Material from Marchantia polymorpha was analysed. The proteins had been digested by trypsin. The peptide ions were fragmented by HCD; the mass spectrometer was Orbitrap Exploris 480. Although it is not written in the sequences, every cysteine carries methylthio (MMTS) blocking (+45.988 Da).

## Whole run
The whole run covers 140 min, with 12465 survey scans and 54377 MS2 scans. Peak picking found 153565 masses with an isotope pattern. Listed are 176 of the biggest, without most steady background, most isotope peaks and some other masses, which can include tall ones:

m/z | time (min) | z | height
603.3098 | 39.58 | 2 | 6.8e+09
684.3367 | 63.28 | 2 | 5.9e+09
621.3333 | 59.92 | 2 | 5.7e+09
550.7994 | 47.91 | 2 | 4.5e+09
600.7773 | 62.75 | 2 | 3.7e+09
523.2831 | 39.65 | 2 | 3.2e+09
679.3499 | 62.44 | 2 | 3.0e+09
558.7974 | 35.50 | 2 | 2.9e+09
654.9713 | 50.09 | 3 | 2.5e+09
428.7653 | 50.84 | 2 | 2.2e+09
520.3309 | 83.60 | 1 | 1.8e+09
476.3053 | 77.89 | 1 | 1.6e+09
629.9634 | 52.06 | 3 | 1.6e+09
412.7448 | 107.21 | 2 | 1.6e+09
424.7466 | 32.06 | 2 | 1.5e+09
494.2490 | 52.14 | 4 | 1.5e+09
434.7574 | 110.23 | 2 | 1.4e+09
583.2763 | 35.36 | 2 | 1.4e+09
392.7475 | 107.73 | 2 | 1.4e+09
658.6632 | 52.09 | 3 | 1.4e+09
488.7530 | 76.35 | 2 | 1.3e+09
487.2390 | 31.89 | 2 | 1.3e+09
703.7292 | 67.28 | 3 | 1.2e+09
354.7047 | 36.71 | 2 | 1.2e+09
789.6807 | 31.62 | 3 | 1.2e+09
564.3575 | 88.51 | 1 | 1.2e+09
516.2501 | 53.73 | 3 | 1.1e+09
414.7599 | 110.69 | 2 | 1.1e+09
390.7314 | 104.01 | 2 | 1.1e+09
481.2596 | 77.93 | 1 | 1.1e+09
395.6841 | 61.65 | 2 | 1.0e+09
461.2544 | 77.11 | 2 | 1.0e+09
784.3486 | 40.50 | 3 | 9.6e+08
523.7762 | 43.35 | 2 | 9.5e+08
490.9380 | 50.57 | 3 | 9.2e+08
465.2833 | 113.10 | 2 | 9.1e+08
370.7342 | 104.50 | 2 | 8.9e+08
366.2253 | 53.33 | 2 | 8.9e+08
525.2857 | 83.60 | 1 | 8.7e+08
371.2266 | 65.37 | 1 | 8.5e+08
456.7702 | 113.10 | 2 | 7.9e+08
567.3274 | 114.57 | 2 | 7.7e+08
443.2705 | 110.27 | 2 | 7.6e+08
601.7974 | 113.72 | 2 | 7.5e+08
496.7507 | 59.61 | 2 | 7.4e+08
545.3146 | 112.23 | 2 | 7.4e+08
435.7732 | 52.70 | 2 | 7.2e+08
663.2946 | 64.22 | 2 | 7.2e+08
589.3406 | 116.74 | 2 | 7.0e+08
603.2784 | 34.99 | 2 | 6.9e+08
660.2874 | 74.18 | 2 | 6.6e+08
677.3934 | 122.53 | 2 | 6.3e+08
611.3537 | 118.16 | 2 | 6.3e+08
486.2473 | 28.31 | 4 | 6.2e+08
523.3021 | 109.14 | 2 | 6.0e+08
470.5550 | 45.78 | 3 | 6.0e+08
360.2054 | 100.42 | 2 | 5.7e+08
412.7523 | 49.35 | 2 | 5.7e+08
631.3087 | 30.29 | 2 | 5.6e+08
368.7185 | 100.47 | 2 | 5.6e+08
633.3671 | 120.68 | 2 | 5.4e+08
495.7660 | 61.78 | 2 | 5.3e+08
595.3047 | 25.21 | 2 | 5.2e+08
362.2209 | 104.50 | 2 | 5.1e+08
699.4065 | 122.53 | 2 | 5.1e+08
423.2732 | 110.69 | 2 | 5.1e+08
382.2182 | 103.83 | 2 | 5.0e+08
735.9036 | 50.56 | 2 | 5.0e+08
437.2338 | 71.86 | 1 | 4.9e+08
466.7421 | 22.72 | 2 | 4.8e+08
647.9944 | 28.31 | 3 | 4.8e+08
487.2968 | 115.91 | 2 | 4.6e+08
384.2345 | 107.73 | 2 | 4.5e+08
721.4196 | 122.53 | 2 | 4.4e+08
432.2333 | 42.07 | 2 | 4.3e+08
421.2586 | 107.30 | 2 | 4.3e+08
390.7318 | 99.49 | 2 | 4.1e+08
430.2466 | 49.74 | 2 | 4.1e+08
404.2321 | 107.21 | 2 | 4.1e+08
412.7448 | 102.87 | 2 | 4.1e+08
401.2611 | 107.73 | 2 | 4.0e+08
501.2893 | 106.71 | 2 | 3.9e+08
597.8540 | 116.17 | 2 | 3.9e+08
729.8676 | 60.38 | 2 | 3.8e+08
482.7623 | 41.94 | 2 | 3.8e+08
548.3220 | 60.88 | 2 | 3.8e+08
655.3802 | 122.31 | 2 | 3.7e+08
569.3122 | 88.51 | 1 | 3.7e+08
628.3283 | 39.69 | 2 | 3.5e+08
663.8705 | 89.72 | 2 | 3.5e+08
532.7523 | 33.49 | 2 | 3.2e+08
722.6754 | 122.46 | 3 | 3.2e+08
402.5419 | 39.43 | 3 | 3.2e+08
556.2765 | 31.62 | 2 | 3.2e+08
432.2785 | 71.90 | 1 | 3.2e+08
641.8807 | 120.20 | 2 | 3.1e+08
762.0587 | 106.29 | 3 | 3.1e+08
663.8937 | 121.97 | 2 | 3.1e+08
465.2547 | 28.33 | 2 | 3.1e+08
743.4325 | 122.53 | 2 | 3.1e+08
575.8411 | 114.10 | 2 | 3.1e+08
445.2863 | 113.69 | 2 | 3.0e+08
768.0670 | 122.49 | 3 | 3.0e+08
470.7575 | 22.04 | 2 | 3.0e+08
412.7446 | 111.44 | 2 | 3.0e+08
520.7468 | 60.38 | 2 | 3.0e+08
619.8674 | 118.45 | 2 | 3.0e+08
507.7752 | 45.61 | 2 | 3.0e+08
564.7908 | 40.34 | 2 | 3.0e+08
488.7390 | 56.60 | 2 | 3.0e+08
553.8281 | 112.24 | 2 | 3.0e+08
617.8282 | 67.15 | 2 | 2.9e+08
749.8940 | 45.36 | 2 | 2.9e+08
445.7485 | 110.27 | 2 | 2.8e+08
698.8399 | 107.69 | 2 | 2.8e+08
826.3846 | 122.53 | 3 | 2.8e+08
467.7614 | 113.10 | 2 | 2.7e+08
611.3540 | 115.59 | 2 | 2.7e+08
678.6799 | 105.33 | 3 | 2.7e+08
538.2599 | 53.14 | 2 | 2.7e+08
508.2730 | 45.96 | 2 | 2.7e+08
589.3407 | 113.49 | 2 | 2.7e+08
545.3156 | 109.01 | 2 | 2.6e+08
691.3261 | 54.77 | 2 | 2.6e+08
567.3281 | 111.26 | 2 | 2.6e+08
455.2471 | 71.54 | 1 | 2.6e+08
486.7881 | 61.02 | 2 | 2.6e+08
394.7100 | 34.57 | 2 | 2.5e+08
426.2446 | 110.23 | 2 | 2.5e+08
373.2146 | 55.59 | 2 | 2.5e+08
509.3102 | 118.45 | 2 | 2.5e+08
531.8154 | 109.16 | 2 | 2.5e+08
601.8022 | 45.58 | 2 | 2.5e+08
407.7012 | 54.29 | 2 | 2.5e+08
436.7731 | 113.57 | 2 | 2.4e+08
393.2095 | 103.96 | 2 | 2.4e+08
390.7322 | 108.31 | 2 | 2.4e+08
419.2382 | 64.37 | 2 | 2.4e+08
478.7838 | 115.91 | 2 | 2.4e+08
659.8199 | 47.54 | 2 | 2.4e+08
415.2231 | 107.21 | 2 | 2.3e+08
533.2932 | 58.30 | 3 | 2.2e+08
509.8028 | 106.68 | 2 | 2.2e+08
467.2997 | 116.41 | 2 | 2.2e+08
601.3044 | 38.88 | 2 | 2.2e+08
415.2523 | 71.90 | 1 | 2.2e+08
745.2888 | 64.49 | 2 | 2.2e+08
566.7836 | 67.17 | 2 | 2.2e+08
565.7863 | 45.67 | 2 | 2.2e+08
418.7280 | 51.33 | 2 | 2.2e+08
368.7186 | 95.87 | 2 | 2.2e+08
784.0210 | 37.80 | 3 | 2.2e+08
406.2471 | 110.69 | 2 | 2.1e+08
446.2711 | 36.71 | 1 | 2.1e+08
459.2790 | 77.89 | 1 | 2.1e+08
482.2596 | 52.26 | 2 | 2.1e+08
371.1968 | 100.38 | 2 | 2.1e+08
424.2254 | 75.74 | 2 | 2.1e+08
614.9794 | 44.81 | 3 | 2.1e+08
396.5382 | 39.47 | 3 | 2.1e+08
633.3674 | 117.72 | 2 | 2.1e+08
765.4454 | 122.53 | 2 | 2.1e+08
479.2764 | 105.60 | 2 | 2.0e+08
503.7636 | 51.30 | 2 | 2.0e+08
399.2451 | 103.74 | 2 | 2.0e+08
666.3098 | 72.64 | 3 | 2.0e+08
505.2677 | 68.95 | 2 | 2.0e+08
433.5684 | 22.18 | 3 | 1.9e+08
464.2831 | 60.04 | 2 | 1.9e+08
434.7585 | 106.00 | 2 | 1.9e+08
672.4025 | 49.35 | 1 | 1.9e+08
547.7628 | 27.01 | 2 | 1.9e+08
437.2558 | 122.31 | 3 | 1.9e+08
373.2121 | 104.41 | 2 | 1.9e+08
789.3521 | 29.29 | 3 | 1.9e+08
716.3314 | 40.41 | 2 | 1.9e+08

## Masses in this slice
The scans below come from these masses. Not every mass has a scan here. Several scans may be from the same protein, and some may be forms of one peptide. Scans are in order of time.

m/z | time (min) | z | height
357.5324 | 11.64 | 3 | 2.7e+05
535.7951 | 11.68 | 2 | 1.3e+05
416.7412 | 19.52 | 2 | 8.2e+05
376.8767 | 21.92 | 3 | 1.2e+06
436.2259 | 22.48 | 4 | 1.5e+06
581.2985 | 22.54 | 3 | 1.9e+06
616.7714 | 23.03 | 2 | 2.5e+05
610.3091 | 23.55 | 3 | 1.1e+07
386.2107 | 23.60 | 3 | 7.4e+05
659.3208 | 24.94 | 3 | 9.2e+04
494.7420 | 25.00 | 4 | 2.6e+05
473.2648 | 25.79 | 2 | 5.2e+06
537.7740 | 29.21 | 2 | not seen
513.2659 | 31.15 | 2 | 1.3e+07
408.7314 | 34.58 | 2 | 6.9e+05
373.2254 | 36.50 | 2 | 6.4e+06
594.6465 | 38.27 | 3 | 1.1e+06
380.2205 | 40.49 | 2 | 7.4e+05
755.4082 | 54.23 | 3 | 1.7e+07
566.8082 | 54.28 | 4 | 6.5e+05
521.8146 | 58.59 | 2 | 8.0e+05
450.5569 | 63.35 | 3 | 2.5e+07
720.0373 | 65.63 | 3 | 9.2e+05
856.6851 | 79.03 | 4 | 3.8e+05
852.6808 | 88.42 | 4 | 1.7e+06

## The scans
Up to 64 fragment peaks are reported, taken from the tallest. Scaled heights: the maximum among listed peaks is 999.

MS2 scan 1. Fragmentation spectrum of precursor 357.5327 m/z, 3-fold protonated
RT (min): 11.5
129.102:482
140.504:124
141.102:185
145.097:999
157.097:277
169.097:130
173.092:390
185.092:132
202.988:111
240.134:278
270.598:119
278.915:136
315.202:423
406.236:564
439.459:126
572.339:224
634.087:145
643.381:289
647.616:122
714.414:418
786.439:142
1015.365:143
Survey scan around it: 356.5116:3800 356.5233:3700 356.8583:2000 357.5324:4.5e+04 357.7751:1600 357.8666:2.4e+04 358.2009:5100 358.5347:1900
Assignments:
ion	m/z
y1-18	129.102
int PA-28	141.102
a2	145.097
int SP-28	157.097
int PA	169.097
b2	173.092
int SP	185.092
int PAA	240.134
y3	315.202
y8^2+	406.236
y5	572.339
y6	643.381
y7	714.414
ID: TASPAAEKPAK, probability 0.99
Source protein: H15 domain-containing protein (AXG93_1855s1010, A0A176VLP1)

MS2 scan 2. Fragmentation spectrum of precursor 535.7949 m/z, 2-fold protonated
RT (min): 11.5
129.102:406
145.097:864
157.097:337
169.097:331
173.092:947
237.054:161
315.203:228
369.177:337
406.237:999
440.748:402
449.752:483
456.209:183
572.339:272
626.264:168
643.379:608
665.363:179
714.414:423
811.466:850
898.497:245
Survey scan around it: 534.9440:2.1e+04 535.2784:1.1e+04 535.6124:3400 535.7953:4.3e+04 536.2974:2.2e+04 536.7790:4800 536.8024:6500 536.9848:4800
The same neutral mass as scan 1, at another charge and at about the same time. Shared peaks include that scan's b2, y3, y5, y6, y7 and y8^2+.
Assignments:
ion	m/z
y1-18	129.102
a2	145.097
int PA	169.097
b2	173.092
y3	315.203
int PAAE	369.177
y8^2+	406.237
y9-18^2+	440.748
y9^2+	449.752
y5	572.339
y6	643.379
y7	714.414
y8	811.466
y9	898.497
ID: TASPAAEKPAK, probability 0.99
Source protein: H15 domain-containing protein (AXG93_1855s1010, A0A176VLP1)

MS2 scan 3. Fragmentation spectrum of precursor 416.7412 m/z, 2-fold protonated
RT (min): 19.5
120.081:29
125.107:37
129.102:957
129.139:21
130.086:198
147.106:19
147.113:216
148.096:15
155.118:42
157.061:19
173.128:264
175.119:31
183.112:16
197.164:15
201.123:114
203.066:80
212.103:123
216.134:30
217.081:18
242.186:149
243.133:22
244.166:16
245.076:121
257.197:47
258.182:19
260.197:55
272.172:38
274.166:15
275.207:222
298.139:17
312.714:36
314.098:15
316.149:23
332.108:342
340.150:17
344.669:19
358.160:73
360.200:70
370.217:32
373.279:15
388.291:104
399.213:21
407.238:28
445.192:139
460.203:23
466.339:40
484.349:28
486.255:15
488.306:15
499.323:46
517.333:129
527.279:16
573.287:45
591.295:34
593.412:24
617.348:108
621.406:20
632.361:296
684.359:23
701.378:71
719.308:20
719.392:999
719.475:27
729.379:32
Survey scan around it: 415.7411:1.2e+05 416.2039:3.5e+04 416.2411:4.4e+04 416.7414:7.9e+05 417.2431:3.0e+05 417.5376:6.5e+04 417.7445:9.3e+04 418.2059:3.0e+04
Assignments:
ion	m/z
y1-18	129.102
y1-17	130.086
y1	147.113
a2	173.128
b2-18	183.112
b2	201.123
int SD	203.066
int DE-28	217.081
int LK	242.186
int EL	243.133
int DE	245.076
y2-18	257.197
y2-17	258.182
y2	275.207
b3-18	298.139
int SDE-18	314.098
b3	316.149
int SDE	332.108
int DEL-18	340.150
int DEL	358.160
y6^2+	360.200
y3	388.291
b4	445.192
int DELK	486.255
y4-18	499.323
y4	517.333
y5	632.361
y6-18	701.378
y6	719.392
ID: LSDELKK, probability 0.99
Source protein: H15 domain-containing protein (AXG93_1855s1010, A0A176VLP1)

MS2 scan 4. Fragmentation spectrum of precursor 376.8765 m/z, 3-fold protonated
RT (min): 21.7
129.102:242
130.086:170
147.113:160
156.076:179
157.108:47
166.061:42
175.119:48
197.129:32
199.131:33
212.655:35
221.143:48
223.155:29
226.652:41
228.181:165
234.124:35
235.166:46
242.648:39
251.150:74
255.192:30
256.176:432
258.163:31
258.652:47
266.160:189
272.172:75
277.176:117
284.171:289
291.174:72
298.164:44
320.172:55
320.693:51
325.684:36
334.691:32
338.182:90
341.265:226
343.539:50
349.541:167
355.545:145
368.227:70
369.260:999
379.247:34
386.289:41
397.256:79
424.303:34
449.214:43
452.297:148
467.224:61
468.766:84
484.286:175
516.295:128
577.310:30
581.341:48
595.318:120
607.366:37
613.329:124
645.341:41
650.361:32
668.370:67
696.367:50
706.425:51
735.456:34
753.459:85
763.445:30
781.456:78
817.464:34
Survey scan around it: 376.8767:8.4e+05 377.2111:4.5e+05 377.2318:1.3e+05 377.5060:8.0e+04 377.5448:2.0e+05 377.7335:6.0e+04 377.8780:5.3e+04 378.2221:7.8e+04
Assignments:
ion	m/z
y1-18	129.102
y1-17	130.086
y1	147.113
y3^2+	199.131
int IH-28	223.155
a2	228.181
y4^2+	242.648
int IH	251.150
b2	256.176
b4^2+	258.652
y2-18	266.160
y2	284.171
y5-18^2+	298.164
int SIH-18	320.172
int SIH	338.182
a3	341.265
precursor-64^3+	355.545
b3	369.260
y3-18	379.247
y3	397.256
b4-64	452.297
int ESIH	467.224
y4	484.286
b4	516.295
b5-64	581.341
y5-18	595.318
y5	613.329
b5	645.341
b6-64	668.370
y6-64	696.367
b7-64	781.456
ID: RVLM[+15.9949]ESIHK, probability 0.99
Source protein: Ribosomal protein L19 (AXG93_1062s1260, A0A176W4P0)

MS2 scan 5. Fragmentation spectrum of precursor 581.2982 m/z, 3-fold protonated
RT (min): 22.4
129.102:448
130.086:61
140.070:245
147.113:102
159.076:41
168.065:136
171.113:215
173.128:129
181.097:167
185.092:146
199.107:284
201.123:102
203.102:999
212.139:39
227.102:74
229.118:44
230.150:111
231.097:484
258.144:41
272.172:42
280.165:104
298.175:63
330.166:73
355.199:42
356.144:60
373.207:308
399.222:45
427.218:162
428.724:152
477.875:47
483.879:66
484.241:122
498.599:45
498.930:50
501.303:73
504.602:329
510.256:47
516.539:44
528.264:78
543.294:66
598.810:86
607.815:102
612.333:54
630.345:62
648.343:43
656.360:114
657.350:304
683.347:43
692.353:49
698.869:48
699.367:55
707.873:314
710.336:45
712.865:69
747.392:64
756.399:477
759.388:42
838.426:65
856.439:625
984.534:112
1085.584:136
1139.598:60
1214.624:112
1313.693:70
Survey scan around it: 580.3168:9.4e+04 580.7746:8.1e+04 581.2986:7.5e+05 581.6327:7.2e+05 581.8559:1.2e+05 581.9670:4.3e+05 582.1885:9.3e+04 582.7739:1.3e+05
Assignments:
ion	m/z
y1-18	129.102
y1-17	130.086
y1	147.113
int PT-28	171.113
int TV-28	173.128
int PT-18	181.097
int PT	199.107
int TV	201.123
a2	203.102
int TK-18	212.139
int EP	227.102
int VE	229.118
int TK	230.150
b2	231.097
y2-18	258.144
int PTV-18	280.165
int PTV	298.175
int TVE	330.166
y3-18	355.199
int PEE	356.144
y3	373.207
int EPTV	427.218
y7^2+	428.724
int KPEE	484.241
y4	501.303
y13^3+	504.602
b5-18	510.256
b5	528.264
y9^2+	543.294
y10-18^2+	598.810
y10^2+	607.815
y5-18	612.333
y5	630.345
y11-18^2+	648.343
int PTVETK	656.360
y11^2+	657.350
y12-18^2+	698.869
y12-17^2+	699.367
y12^2+	707.873
int PEEKPE	710.336
y13-18^2+	747.392
y13^2+	756.399
y6	759.388
y7-18	838.426
y7	856.439
y8	984.534
y9	1085.584
y10	1214.624
y11	1313.693
ID: TEPTVETKPEEKPEK, probability 0.99
Source protein: H15 domain-containing protein (AXG93_1855s1010, A0A176VLP1)

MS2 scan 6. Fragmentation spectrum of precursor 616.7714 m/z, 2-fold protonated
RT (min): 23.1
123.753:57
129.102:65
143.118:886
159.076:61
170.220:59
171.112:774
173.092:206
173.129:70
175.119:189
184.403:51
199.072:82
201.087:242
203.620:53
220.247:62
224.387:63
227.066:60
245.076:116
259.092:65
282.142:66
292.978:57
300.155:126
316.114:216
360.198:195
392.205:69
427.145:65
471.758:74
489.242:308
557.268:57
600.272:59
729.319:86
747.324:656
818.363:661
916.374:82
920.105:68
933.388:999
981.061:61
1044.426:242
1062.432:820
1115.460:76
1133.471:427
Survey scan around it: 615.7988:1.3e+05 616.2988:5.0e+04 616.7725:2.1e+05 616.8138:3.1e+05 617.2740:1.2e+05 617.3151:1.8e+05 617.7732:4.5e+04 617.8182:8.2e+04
Assignments:
ion	m/z
a2	143.118
b2	171.112
int AE-28	173.092
y1	175.119
int AE	201.087
int ED-18	227.066
int ED	245.076
int EE	259.092
b3-18	282.142
b3	300.155
int AED	316.114
y3	360.198
y4	489.242
y5-18	600.272
y6-18	729.319
y6	747.324
y7	818.363
y8	933.388
y9-18	1044.426
y9	1062.432
y10-18	1115.460
y10	1133.471
ID: VAEDAEEENAR, probability 0.99
Source protein: DUF3598 domain-containing protein (Mp_3g21680, A0AAF6B3B5)

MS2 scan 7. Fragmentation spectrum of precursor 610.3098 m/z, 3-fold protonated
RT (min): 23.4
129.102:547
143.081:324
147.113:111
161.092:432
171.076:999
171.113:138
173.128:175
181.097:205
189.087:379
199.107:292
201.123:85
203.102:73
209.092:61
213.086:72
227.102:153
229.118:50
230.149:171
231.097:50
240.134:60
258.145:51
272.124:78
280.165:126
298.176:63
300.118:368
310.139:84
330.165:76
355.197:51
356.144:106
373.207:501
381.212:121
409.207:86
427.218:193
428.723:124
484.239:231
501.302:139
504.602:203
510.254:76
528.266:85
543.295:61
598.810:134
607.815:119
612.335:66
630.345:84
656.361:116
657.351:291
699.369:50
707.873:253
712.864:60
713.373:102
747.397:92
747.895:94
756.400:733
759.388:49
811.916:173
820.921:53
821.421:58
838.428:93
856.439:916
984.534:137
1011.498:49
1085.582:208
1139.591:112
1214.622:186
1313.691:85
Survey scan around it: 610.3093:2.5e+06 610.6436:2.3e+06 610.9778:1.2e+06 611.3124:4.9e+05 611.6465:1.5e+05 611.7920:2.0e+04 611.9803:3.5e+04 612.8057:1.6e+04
Against scan 5, this peptide measures about 87.03 Da heavier. Recurring here: scan 5's y9^2+, y10, y10^2+, y11, y11^2+, y12^2+, y13^2+ and y13^3+.
Assignments:
ion	m/z
y1-18	129.102
y1	147.113
a2	161.092
b2-18	171.076
int PT-28	171.113
int TV-28	173.128
int PT-18	181.097
b2	189.087
int PT	199.107
int TV	201.123
int TE-28	203.102
int EP-18	209.092
int TE-18	213.086
int EP	227.102
int VE	229.118
int TK	230.149
int TE	231.097
y2-18	258.145
int PTV-18	280.165
int PTV	298.176
b3-18	300.118
int TVE	330.165
y3-18	355.197
int PEE	356.144
y3	373.207
int EPTV	427.218
y7^2+	428.723
int KPEE	484.239
y4	501.302
y13^3+	504.602
int PTVET	528.266
y9^2+	543.295
y10-18^2+	598.810
y10^2+	607.815
y5-18	612.335
y5	630.345
int PTVETK	656.361
y11^2+	657.351
y12^2+	707.873
y13-18^2+	747.397
y13-18^2+ 13C	747.895
y13^2+	756.400
y6	759.388
y14-18^2+	811.916
y14^2+	820.921
y14^2+ 13C	821.421
y7-18	838.428
y7	856.439
y8	984.534
y9	1085.582
y10	1214.622
y11	1313.691
ID: STEPTVETKPEEKPEK, probability 0.99
Source protein: H15 domain-containing protein (AXG93_1855s1010, A0A176VLP1)

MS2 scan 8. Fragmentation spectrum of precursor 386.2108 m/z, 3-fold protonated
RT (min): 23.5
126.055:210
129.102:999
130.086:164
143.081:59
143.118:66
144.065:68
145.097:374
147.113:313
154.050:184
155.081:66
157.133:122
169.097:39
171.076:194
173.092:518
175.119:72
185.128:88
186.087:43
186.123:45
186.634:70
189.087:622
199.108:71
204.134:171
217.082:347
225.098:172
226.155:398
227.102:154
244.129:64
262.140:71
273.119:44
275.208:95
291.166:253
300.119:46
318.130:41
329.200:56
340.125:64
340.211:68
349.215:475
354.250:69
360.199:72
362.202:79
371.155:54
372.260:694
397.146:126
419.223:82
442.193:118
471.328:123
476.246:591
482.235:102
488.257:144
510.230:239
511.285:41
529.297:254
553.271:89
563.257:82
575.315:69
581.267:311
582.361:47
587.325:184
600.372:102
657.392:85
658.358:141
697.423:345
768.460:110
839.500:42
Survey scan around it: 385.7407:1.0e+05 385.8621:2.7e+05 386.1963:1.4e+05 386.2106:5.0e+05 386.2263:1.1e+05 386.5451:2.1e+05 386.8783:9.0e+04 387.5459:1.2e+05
Assignments:
ion	m/z
y1-18	129.102
y1-17	130.086
y1	147.113
y3^2+	186.634
a2	189.087
b2	217.082
int TAA	244.129
y2	275.208
b3-18	300.119
b3	318.130
y6-18^2+	340.211
y6^2+	349.215
y3-18	354.250
b4-18	371.155
y3	372.260
b5-18	442.193
y4	471.328
y5-18	582.361
y5	600.372
y6	697.423
y7	768.460
y8	839.500
ID: SETAAPEVPKK, probability 0.99
Source protein: Ribosomal protein L19 (AXG93_1062s1260, A0A176W4P0)

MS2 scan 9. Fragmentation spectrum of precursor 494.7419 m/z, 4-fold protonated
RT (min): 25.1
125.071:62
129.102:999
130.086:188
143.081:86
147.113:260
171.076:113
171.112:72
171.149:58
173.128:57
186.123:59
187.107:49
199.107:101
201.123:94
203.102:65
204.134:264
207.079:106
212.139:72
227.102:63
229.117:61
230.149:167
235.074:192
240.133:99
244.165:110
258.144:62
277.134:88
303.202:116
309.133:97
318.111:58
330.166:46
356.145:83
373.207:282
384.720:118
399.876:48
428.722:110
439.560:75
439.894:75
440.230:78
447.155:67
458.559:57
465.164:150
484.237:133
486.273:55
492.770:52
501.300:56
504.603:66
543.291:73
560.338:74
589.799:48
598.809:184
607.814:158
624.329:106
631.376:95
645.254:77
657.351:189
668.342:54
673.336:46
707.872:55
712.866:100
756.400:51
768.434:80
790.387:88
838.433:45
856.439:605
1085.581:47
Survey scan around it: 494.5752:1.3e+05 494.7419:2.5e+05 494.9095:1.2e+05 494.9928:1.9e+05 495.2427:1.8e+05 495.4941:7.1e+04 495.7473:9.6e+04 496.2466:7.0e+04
Compared with scan 7, the neutral mass is about 147.03 Da heavier. The peaks in common include that scan's y7^2+, y9, y9^2+, y10^2+, y11^2+, y12^2+, y13^2+ and y13^3+.
Assignments:
ion	m/z
y1-18	129.102
y1-17	130.086
y1	147.113
b2-64	171.076
int PT-28	171.112
int TV-28	173.128
y3^2+	187.107
int PT	199.107
int TV	201.123
a2	207.079
int TK-18	212.139
int EP	227.102
int VE	229.117
int TK	230.149
b2	235.074
y2-18	258.144
b3-18	318.111
int TVE	330.166
int PEE	356.145
y3	373.207
y7^2+	428.722
b4-18	447.155
b4	465.164
int KPEE	484.237
y8^2+	492.770
y4	501.300
y13^3+	504.603
y9^2+	543.291
y10-18^2+	598.809
y10^2+	607.814
b6-18	645.254
y11^2+	657.351
y12^2+	707.872
y13^2+	756.400
y7-18	838.433
y7	856.439
y9	1085.581
ID: M[+15.9949]STEPTVETKPEEKPEK, probability 0.99
Source protein: H15 domain-containing protein (AXG93_1855s1010, A0A176VLP1)

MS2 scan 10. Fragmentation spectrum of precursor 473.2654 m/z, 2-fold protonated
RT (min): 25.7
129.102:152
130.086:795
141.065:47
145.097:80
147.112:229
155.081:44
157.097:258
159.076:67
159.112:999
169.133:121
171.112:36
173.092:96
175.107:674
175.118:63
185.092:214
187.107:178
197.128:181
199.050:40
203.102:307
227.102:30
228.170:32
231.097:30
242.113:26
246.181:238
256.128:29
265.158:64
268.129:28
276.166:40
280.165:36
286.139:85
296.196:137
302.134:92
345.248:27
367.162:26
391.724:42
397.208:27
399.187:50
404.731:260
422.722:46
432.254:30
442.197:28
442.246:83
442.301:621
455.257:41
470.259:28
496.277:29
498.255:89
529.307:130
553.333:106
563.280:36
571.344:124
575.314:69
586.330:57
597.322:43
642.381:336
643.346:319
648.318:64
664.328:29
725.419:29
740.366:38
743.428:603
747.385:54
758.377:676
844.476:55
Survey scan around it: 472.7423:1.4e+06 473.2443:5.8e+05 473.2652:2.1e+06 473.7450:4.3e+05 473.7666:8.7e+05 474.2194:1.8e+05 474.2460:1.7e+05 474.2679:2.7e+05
Assignments:
ion	m/z
y1-18	129.102
y1-17	130.086
int TA-28	145.097
y1	147.112
int TA-18	155.081
int PV-28	169.133
int TA	173.092
a2	175.107
b2-18	185.092
int PV	197.128
b2	203.102
int EP	227.102
y2-18	228.170
y2	246.181
b3-18	286.139
int PVV	296.196
y3	345.248
int AEPV	397.208
int TAEP	399.187
y4	442.301
y5-18	553.333
y5	571.344
y6	642.381
y7-18	725.419
y7	743.428
y8	844.476
ID: TTTAEPVVK, probability 0.99
Source protein: H15 domain-containing protein (AXG93_1855s1010, A0A176VLP1)
Probable co-eluting peptide: SVDGGPGVTR, charge 2, m/z 472.74; its peaks: y1 175.118, b2 187.107, y2 276.166, b3 302.134, y4 432.254, y5 529.307, y6 586.330, y7 643.346, y8 758.377

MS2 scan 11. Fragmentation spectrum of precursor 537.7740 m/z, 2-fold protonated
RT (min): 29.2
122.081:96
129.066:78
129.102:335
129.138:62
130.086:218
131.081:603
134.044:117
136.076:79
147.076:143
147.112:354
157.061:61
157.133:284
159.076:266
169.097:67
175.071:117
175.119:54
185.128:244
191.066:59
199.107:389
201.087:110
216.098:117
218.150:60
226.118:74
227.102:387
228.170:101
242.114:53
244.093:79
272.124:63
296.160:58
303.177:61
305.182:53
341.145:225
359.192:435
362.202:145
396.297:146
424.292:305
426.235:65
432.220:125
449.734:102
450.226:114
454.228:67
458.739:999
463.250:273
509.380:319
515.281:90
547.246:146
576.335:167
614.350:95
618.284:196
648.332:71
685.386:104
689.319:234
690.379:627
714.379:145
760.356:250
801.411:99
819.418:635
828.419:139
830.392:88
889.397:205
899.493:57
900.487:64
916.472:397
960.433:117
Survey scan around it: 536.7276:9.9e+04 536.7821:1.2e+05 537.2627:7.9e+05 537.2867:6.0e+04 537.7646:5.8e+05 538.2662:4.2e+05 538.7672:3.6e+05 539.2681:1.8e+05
Assignments:
ion	m/z
y1-18	129.102
y1-17	130.086
a2	131.081
y1	147.112
b2	159.076
int AP	169.097
int PE-28	199.107
int GSA	216.098
y2	218.150
int PE	227.102
int EN	244.093
y3	305.182
int PEN	341.145
int LTGS	359.192
y4	362.202
y9-18^2+	449.734
y9-17^2+	450.226
int PENL	454.228
y9^2+	458.739
y5	463.250
y6	576.335
y7	690.379
y8-18	801.411
y8	819.418
y9	916.472
ID: SAPENLTGSAK, probability 0.99
Source protein: Uncharacterized protein (AXG93_1406s1120, A0A176W0C5)

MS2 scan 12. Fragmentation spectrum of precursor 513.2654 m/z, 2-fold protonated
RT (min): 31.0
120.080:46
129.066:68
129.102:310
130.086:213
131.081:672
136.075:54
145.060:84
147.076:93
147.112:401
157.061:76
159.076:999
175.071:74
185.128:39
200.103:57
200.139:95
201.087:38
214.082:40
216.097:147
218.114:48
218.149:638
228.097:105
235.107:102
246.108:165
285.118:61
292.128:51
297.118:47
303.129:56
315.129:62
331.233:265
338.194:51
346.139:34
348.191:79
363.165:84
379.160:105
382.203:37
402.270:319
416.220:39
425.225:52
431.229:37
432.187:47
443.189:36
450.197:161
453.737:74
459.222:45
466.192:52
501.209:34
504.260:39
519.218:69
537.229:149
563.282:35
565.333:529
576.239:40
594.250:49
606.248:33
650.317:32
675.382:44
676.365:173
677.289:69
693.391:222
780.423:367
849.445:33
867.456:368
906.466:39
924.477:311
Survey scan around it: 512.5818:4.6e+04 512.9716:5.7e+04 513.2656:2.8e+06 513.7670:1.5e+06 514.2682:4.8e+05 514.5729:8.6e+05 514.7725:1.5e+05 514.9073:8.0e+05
Assignments:
ion	m/z
y1-18	129.102
y1-17	130.086
a2	131.081
imm Y	136.075
int GS	145.060
int SS-28	147.076
y1	147.112
int SS-18	157.061
b2	159.076
int SS	175.071
int AI	185.128
y2-18	200.139
int SQ	216.097
a3	218.114
y2	218.149
b3-18	228.097
int YA	235.107
b3	246.108
int SSQ-18	285.118
int QY	292.128
int SSQ	303.129
b4-18	315.129
y3	331.233
int YAI	348.191
int QYA	363.165
int SQY	379.160
y7-17^2+	382.203
y4	402.270
y8-18^2+	425.225
b5-18	443.189
int SQYA	450.197
y9-18^2+	453.737
int SSQY	466.192
precursor-18^2+	504.260
y5	565.333
b6-18	606.248
y6-17	676.365
b7-18	677.289
y6	693.391
y7	780.423
y8-18	849.445
y8	867.456
y9-18	906.466
y9	924.477
ID: TGSSQYAIAK, probability 0.99
Source protein: H15 domain-containing protein (AXG93_1855s1010, A0A176VLP1)

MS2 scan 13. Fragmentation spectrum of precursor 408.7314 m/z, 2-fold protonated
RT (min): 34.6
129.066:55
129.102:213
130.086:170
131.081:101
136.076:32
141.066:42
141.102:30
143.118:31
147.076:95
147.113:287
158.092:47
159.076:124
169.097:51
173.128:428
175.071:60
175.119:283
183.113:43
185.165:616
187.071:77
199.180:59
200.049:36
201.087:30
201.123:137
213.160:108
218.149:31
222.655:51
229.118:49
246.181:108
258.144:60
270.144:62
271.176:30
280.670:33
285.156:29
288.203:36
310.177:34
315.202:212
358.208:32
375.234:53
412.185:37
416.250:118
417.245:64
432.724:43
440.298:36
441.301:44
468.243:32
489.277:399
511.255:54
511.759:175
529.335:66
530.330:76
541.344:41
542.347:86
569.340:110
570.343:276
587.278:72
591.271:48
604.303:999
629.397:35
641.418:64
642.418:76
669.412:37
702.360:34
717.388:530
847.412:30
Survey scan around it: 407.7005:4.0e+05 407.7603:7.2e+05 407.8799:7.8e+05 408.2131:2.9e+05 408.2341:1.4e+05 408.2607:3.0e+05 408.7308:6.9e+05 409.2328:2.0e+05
Assignments:
ion	m/z
y1-17	158.092
int SI-28	173.128
y1	175.119
int SI-18	183.113
a2	185.165
int SI	201.123
b2	213.160
int LD	229.118
y2-17	271.176
y2	288.203
b3-18	310.177
y3-17	358.208
y3	375.234
y4	489.277
b5-18	511.255
y5-17	587.278
y5	604.303
y6	717.388
ID: VLDNSIR, probability 0.98
Source protein: Protein CHAPERONE-LIKE PROTEIN OF POR1, chloroplastic (AXG93_601s1090, A0A176WM43)

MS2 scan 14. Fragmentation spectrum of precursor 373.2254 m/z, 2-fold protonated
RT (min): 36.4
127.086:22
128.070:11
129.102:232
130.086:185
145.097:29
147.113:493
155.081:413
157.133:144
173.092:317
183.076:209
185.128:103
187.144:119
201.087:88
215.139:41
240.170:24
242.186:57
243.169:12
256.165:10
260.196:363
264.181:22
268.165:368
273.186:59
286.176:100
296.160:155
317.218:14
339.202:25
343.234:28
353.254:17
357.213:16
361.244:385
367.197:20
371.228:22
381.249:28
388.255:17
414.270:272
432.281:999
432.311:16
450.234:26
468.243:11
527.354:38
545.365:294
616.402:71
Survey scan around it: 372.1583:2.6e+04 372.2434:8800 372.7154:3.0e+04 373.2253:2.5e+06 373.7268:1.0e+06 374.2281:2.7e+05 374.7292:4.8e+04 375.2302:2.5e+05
Assignments:
ion	m/z
y1-18	129.102
y1-17	130.086
y1	147.113
int AI-28	157.133
a2	173.092
b2-18	183.076
int AI	185.128
int TL-28	187.144
b2	201.087
int TL	215.139
y2-18	242.186
y2-17	243.169
int AIA	256.165
y2	260.196
y5-18^2+	264.181
y5^2+	273.186
a3	286.176
b3-18	296.160
y3-18	343.234
int AIAT	357.213
y3	361.244
b4-18	367.197
y4-18	414.270
y4	432.281
b5-18	468.243
y5-18	527.354
y5	545.365
y6	616.402
ID: EAIATLK, probability 0.70; else EAIATIK, probability 0.30
Source protein: H15 domain-containing protein (AXG93_1855s1010, A0A176VLP1)

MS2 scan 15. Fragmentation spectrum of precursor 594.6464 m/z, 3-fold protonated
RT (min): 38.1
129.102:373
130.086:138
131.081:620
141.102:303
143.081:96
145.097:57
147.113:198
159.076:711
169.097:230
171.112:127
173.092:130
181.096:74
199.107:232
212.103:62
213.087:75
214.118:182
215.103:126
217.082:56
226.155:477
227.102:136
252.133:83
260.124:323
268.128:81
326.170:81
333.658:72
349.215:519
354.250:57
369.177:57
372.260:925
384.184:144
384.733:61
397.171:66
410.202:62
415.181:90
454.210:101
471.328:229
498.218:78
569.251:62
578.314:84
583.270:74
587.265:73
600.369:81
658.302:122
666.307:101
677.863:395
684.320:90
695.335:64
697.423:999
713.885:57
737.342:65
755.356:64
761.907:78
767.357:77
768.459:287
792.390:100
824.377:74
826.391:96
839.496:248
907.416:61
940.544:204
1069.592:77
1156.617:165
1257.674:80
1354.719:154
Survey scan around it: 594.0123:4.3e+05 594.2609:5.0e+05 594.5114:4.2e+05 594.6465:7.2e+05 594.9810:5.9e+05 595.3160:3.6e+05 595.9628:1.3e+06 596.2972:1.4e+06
Relative to scan 8, the neutral mass is about 625.31 Da heavier. The peaks in common include that scan's y1, y3, y4, y5, y6, y6^2+, y7 and y8.
Assignments:
ion	m/z
y1-18	129.102
y1-17	130.086
a2	131.081
int PA-28	141.102
int AA	143.081
int AT-28	145.097
y1	147.113
b2	159.076
int PA	169.097
int TP-28	171.112
int AT	173.092
int TP-18	181.096
int TP	199.107
int SE	217.082
int PK	226.155
int PE	227.102
b3	260.124
int PEV	326.170
y6^2+	349.215
y3-18	354.250
int AAPE	369.177
y3	372.260
y7^2+	384.733
b5-18	410.202
int PTSE	415.181
y4	471.328
int PAPTSE	583.270
int PTSETA	587.265
y5	600.369
y13^2+	677.863
b8-18	695.335
y6	697.423
y15^2+	761.907
y7	768.459
b9-18	824.377
y8	839.496
y9	940.544
y10	1069.592
y11	1156.617
y12	1257.674
y13	1354.719
ID: SATPAPTSETAAPEVPKK, probability 0.99
Source protein: Ribosomal protein L19 (AXG93_1062s1260, A0A176W4P0)

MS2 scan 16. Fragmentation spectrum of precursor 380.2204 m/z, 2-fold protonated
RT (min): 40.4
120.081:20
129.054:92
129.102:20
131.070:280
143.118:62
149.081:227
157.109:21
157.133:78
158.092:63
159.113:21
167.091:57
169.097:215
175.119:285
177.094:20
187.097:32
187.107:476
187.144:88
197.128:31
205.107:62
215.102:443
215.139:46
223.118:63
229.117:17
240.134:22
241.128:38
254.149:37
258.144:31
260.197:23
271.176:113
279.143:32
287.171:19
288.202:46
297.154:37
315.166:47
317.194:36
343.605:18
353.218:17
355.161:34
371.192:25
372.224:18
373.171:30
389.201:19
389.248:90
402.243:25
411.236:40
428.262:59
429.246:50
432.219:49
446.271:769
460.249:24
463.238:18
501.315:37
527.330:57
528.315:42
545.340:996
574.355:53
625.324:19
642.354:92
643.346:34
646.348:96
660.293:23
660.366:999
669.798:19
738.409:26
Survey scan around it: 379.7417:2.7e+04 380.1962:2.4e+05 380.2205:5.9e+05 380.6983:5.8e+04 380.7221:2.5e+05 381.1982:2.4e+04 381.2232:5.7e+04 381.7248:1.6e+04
Assignments:
ion	m/z
y1-18	157.109
y1-17	158.092
y1	175.119
a2	187.107
int TI-28	187.144
int TI-18	197.128
b2	215.102
int TI	215.139
int VGT-18	240.134
int VGT	258.144
y2-17	271.176
y2	288.202
b4	371.192
y3-17	372.224
int DVGT	373.171
y3	389.248
y4-18	428.262
y4-17	429.246
y4	446.271
y5-18	527.330
y5-17	528.315
y5	545.340
y6-18	642.354
y6-17	643.346
y6	660.366
ID: VDVGTIR, probability 0.99
Source protein: DUF3598 domain-containing protein (Mp_3g21680, A0AAF6B3B5)

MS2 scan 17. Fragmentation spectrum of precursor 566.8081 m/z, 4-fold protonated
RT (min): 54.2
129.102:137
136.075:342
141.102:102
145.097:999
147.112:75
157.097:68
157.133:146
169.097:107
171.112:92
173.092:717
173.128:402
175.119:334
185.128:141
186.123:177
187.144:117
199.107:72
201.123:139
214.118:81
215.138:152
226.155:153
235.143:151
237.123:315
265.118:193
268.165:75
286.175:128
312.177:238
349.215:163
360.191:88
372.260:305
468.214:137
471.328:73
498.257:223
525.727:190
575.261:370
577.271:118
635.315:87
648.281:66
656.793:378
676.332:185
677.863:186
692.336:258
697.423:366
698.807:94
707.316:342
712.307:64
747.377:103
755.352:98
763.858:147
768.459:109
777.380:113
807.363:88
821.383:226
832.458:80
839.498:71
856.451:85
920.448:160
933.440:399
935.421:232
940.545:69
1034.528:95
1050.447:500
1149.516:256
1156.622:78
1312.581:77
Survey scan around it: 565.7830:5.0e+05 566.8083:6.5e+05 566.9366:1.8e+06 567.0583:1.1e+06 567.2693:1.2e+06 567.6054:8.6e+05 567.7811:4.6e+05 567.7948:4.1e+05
Against scan 15, this peptide measures about 482.29 Da heavier. Shared peaks include scan 15's y4, y6, y6^2+, y7, y8, y9, y11 and y13^2+.
Assignments:
ion	m/z
y1-18	129.102
y1	147.112
a2	157.133
b2	185.128
y6^2+	349.215
y3	372.260
y4	471.328
y13^2+	677.863
y6	697.423
y7	768.459
y8	839.498
y9	940.545
y11	1156.622
ID: LAQGISATPAPTSETAAPEVPKK, probability 0.90
Source protein: Ribosomal protein L19 (AXG93_1062s1260, A0A176W4P0)
Probable co-eluting peptide: TALTYVDNEGHWHR, charge 3, m/z 566.94; its peaks: b2 173.092, y1 175.119, b3 286.175, y2 312.177, y3 498.257, y4 635.315, y5 692.336, y6 821.383, y7 935.421, y8 1050.447, y9 1149.516, y10 1312.581

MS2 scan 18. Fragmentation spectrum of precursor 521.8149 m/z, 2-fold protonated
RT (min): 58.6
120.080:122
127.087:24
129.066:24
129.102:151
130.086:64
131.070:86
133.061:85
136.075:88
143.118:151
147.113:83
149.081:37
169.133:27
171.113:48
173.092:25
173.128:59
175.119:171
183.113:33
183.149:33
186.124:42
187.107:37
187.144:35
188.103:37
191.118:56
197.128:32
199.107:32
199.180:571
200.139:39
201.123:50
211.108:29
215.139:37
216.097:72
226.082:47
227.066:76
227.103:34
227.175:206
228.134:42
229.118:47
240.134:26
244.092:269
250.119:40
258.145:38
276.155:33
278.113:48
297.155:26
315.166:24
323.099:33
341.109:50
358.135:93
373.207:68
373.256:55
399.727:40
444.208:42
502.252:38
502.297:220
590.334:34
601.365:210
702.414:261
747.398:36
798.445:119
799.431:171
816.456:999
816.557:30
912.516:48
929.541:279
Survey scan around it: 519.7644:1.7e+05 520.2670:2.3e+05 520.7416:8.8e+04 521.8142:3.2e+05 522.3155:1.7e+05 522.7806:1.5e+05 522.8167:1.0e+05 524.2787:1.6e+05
Assignments:
ion	m/z
int TV-28	173.128
y1	175.119
int TV-18	183.113
int NT-28	188.103
a2	199.180
int LN-28	200.139
int TV	201.123
int VE-18	211.108
int NT	216.097
b2	227.175
int LN	228.134
int VE	229.118
int NTV-18	297.155
int NTV	315.166
y3	373.256
y7-18^2+	399.727
int NTVE	444.208
y4	502.297
y5	601.365
y6	702.414
y7-18	798.445
y7-17	799.431
y7	816.456
y8-17	912.516
y8	929.541
ID: ILNTVEVVR, probability 0.99
Source protein: DUF3598 domain-containing protein (Mp_3g21680, A0AAF6B3B5)

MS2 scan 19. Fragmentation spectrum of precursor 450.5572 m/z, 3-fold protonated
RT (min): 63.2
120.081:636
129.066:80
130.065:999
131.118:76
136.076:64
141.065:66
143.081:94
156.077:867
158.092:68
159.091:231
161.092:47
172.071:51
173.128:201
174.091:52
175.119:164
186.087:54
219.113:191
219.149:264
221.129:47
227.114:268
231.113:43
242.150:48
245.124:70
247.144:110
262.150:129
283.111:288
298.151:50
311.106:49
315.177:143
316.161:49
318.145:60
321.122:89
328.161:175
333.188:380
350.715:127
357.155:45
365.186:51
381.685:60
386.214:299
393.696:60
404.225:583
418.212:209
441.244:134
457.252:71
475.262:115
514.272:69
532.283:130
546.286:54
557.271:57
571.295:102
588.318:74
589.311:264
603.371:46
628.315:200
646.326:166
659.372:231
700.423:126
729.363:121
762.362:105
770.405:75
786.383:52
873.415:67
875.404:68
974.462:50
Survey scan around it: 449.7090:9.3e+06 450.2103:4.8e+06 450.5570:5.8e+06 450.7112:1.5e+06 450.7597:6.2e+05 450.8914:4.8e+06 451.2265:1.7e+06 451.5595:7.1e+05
Assignments:
ion	m/z
imm F	120.081
y1-17	158.092
y1	175.119
y4^2+	245.124
b6-18^2+	365.186
y3	418.212
b4-18	514.272
b4	532.283
b5-18	628.315
b5	646.326
b6-18	729.363
y8	974.462
ID: LFDRNTNAQDR, probability 0.50; else NARSNSVSGDVSR at M+1, probability 0.20
Source protein: Transcription elongation factor SPT5 (Mp_5g05240, A0AAF6BF57), if the peptide is right

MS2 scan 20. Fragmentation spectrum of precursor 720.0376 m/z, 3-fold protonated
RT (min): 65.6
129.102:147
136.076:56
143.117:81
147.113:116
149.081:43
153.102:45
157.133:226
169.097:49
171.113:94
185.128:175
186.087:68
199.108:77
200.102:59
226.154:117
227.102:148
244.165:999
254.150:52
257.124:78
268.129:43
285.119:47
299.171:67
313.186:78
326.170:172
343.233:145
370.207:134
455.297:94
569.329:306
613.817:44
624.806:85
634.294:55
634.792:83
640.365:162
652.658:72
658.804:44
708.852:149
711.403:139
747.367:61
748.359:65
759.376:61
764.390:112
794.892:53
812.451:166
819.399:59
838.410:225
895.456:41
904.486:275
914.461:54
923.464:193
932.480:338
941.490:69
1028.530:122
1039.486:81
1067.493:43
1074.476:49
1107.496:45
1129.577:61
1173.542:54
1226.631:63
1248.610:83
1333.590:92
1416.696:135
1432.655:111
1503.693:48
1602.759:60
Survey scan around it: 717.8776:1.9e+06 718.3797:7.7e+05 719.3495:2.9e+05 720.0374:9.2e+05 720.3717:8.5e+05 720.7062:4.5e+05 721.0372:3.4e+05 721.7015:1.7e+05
Assignments: -
ID: unknown

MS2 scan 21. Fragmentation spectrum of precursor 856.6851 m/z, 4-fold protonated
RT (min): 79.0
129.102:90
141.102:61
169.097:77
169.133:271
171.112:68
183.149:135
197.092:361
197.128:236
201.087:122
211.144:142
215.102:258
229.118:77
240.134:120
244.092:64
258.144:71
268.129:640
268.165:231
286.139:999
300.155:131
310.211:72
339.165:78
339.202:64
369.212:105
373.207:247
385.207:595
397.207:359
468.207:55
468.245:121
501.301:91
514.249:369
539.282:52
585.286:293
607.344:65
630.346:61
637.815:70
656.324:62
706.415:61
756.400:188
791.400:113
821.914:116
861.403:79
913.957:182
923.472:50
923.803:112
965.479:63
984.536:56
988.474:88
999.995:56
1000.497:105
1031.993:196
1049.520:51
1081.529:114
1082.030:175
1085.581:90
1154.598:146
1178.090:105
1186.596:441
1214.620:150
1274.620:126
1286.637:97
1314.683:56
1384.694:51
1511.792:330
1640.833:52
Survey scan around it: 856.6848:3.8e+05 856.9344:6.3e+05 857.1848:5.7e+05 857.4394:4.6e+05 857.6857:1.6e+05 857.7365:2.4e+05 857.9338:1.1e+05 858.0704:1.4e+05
Compared with scan 9, this peptide measures about 1447.77 Da heavier. Recurring here: scan 9's y3, y4, y9 and y13^2+.
Assignments:
ion	m/z
y1-18	129.102
int AP-28	141.102
int AP	169.097
int PV-28	169.133
int AV	171.112
int PI-28	183.149
b2-18	197.092
int PV	197.128
int EA	201.087
int PI	211.144
b2	215.102
int VE	229.118
int AAP	240.134
a3	258.144
b3-18	268.129
int APV	268.165
b3	286.139
int AVE	300.155
int PIV	310.211
int AAPV	339.202
y3	373.207
b4	385.207
int PVAE	397.207
y4	501.301
b5	514.249
b6	585.286
int PVAEPI	607.344
y5	630.346
b7	656.324
y13^2+	756.400
y21^3+	791.400
b10	923.472
y8	984.536
y17^2+	988.474
y18-64^2+	999.995
y18-64^2+ 13C	1000.497
y18^2+	1031.993
y19^2+	1081.529
y19^2+ 13C	1082.030
y9	1085.581
y21-64^2+	1154.598
y21-17^2+	1178.090
y21^2+	1186.596
y10	1214.620
y23^2+	1286.637
y25^2+	1384.694
y13	1511.792
y14	1640.833
ID: [+42.0106]-ATAVEAAPVAEPIVSM[+15.9949]STEPTVETKPEEKPEK, probability 0.99
Source protein: H15 domain-containing protein (AXG93_1855s1010, A0A176VLP1)

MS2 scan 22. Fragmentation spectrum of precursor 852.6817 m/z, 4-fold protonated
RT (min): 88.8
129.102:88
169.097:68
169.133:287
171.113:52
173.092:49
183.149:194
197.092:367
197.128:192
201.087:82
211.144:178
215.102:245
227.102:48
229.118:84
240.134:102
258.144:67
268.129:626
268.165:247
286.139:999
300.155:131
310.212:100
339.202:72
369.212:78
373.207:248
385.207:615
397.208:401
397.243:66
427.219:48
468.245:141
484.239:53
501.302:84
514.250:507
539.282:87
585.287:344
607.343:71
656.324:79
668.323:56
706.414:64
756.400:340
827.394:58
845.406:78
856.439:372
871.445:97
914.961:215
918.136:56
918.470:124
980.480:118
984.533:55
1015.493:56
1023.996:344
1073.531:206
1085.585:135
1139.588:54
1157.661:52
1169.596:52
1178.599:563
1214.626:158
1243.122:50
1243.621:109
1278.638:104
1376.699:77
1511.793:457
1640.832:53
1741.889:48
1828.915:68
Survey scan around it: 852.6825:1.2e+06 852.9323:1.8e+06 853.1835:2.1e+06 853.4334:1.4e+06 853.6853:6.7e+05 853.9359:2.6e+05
Relative to scan 21, the neutral mass is about 16.01 Da lighter. Shared peaks include that scan's y3, y4, y8, y9, y10, y13, y13^2+ and y14. Moved by the same mass, divided by the ion's charge: scan 21's y17^2+ to 980.480, y18^2+ to 1023.996, y19^2+ to 1073.531, y21^2+ to 1178.599, y23^2+ to 1278.638.
Assignments:
ion	m/z
y1-18	129.102
int AP	169.097
int PV-28	169.133
int AV	171.113
int TA	173.092
int PI-28	183.149
b2-18	197.092
int PV	197.128
int EA	201.087
int PI	211.144
b2	215.102
int EP	227.102
int VE	229.118
int AAP	240.134
a3	258.144
b3-18	268.129
int APV	268.165
b3	286.139
int AVE	300.155
int PIV	310.212
int AAPV	339.202
y3	373.207
b4	385.207
int PVAE	397.208
int PIVS	397.243
int EPTV	427.219
int KPEE	484.239
y4	501.302
b5	514.250
b6	585.287
int PVAEPI	607.343
b7	656.324
y13^2+	756.400
y7	856.439
y15^2+	871.445
y16^2+	914.961
y25^3+	918.136
y25^3+ 13C	918.470
y17^2+	980.480
y8	984.533
y18^2+	1023.996
y19^2+	1073.531
y9	1085.585
y21-18^2+	1169.596
y21^2+	1178.599
y10	1214.626
y22^2+	1243.122
y22^2+ 13C	1243.621
y23^2+	1278.638
y25^2+	1376.699
y13	1511.793
y14	1640.832
y15	1741.889
y16	1828.915
ID: [+42.0106]-ATAVEAAPVAEPIVSMSTEPTVETKPEEKPEK, probability 0.99
Source protein: H15 domain-containing protein (AXG93_1855s1010, A0A176VLP1)

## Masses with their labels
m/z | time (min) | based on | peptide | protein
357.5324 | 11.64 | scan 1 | TASPAAEKPAK | H15 domain-containing protein (A0A176VLP1)
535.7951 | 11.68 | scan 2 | TASPAAEKPAK | H15 domain-containing protein (A0A176VLP1)
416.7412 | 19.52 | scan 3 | LSDELKK | H15 domain-containing protein (A0A176VLP1)
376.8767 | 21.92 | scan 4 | RVLM[+15.9949]ESIHK | Ribosomal protein L19 (A0A176W4P0)
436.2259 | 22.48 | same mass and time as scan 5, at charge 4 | TEPTVETKPEEKPEK | H15 domain-containing protein (A0A176VLP1)
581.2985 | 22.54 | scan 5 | TEPTVETKPEEKPEK | H15 domain-containing protein (A0A176VLP1)
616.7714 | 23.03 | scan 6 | VAEDAEEENAR | DUF3598 domain-containing protein (A0AAF6B3B5)
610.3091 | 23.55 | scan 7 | STEPTVETKPEEKPEK | H15 domain-containing protein (A0A176VLP1)
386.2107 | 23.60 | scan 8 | SETAAPEVPKK | Ribosomal protein L19 (A0A176W4P0)
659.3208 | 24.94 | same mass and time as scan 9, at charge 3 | M[+15.9949]STEPTVETKPEEKPEK | H15 domain-containing protein (A0A176VLP1)
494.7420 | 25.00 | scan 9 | M[+15.9949]STEPTVETKPEEKPEK | H15 domain-containing protein (A0A176VLP1)
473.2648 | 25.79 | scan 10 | TTTAEPVVK | H15 domain-containing protein (A0A176VLP1)
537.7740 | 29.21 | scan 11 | SAPENLTGSAK | Uncharacterized protein (A0A176W0C5)
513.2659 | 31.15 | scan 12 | TGSSQYAIAK | H15 domain-containing protein (A0A176VLP1)
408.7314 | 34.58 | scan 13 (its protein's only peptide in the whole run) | VLDNSIR | Protein CHAPERONE-LIKE PROTEIN OF POR1, chloroplastic (A0A176WM43) (rests on one peptide)
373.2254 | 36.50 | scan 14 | EAIATLK (I or L uncertain) | H15 domain-containing protein (A0A176VLP1)
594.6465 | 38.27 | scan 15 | SATPAPTSETAAPEVPKK | Ribosomal protein L19 (A0A176W4P0)
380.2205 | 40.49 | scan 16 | VDVGTIR | DUF3598 domain-containing protein (A0AAF6B3B5)
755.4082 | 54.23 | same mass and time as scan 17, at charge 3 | LAQGISATPAPTSETAAPEVPKK | Ribosomal protein L19 (A0A176W4P0)
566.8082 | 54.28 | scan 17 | LAQGISATPAPTSETAAPEVPKK | Ribosomal protein L19 (A0A176W4P0)
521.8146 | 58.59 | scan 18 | ILNTVEVVR | DUF3598 domain-containing protein (A0AAF6B3B5)
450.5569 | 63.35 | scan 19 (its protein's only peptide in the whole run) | LFDRNTNAQDR (uncertain) | Transcription elongation factor SPT5 (A0AAF6BF57), if the peptide is right (rests on one peptide)
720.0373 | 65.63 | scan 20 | unassigned | -
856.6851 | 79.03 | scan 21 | [+42.0106]-ATAVEAAPVAEPIVSM[+15.9949]STEPTVETKPEEKPEK | H15 domain-containing protein (A0A176VLP1)
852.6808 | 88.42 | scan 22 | [+42.0106]-ATAVEAAPVAEPIVSMSTEPTVETKPEEKPEK | H15 domain-containing protein (A0A176VLP1)

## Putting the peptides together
- Scans 1, 2, 3, 5, 7, 9, 10, 12, 14, 21 and 22: 9 peptides of H15 domain-containing protein (AXG93_1855s1010, A0A176VLP1). These scans cover residues 2-33, 66-72, 75-84, 124-130, 146-154 and 219-229 of its 299 residues.
- Scans 4, 8, 15 and 17: 4 peptides of Ribosomal protein L19 (AXG93_1062s1260, A0A176W4P0). These scans cover residues 136-144 and 181-203 of its 206 residues.
- Scans 6, 16 and 18: 3 peptides of DUF3598 domain-containing protein (Mp_3g21680, A0AAF6B3B5). These scans cover residues 250-258, 295-305 and 385-391 of its 708 residues.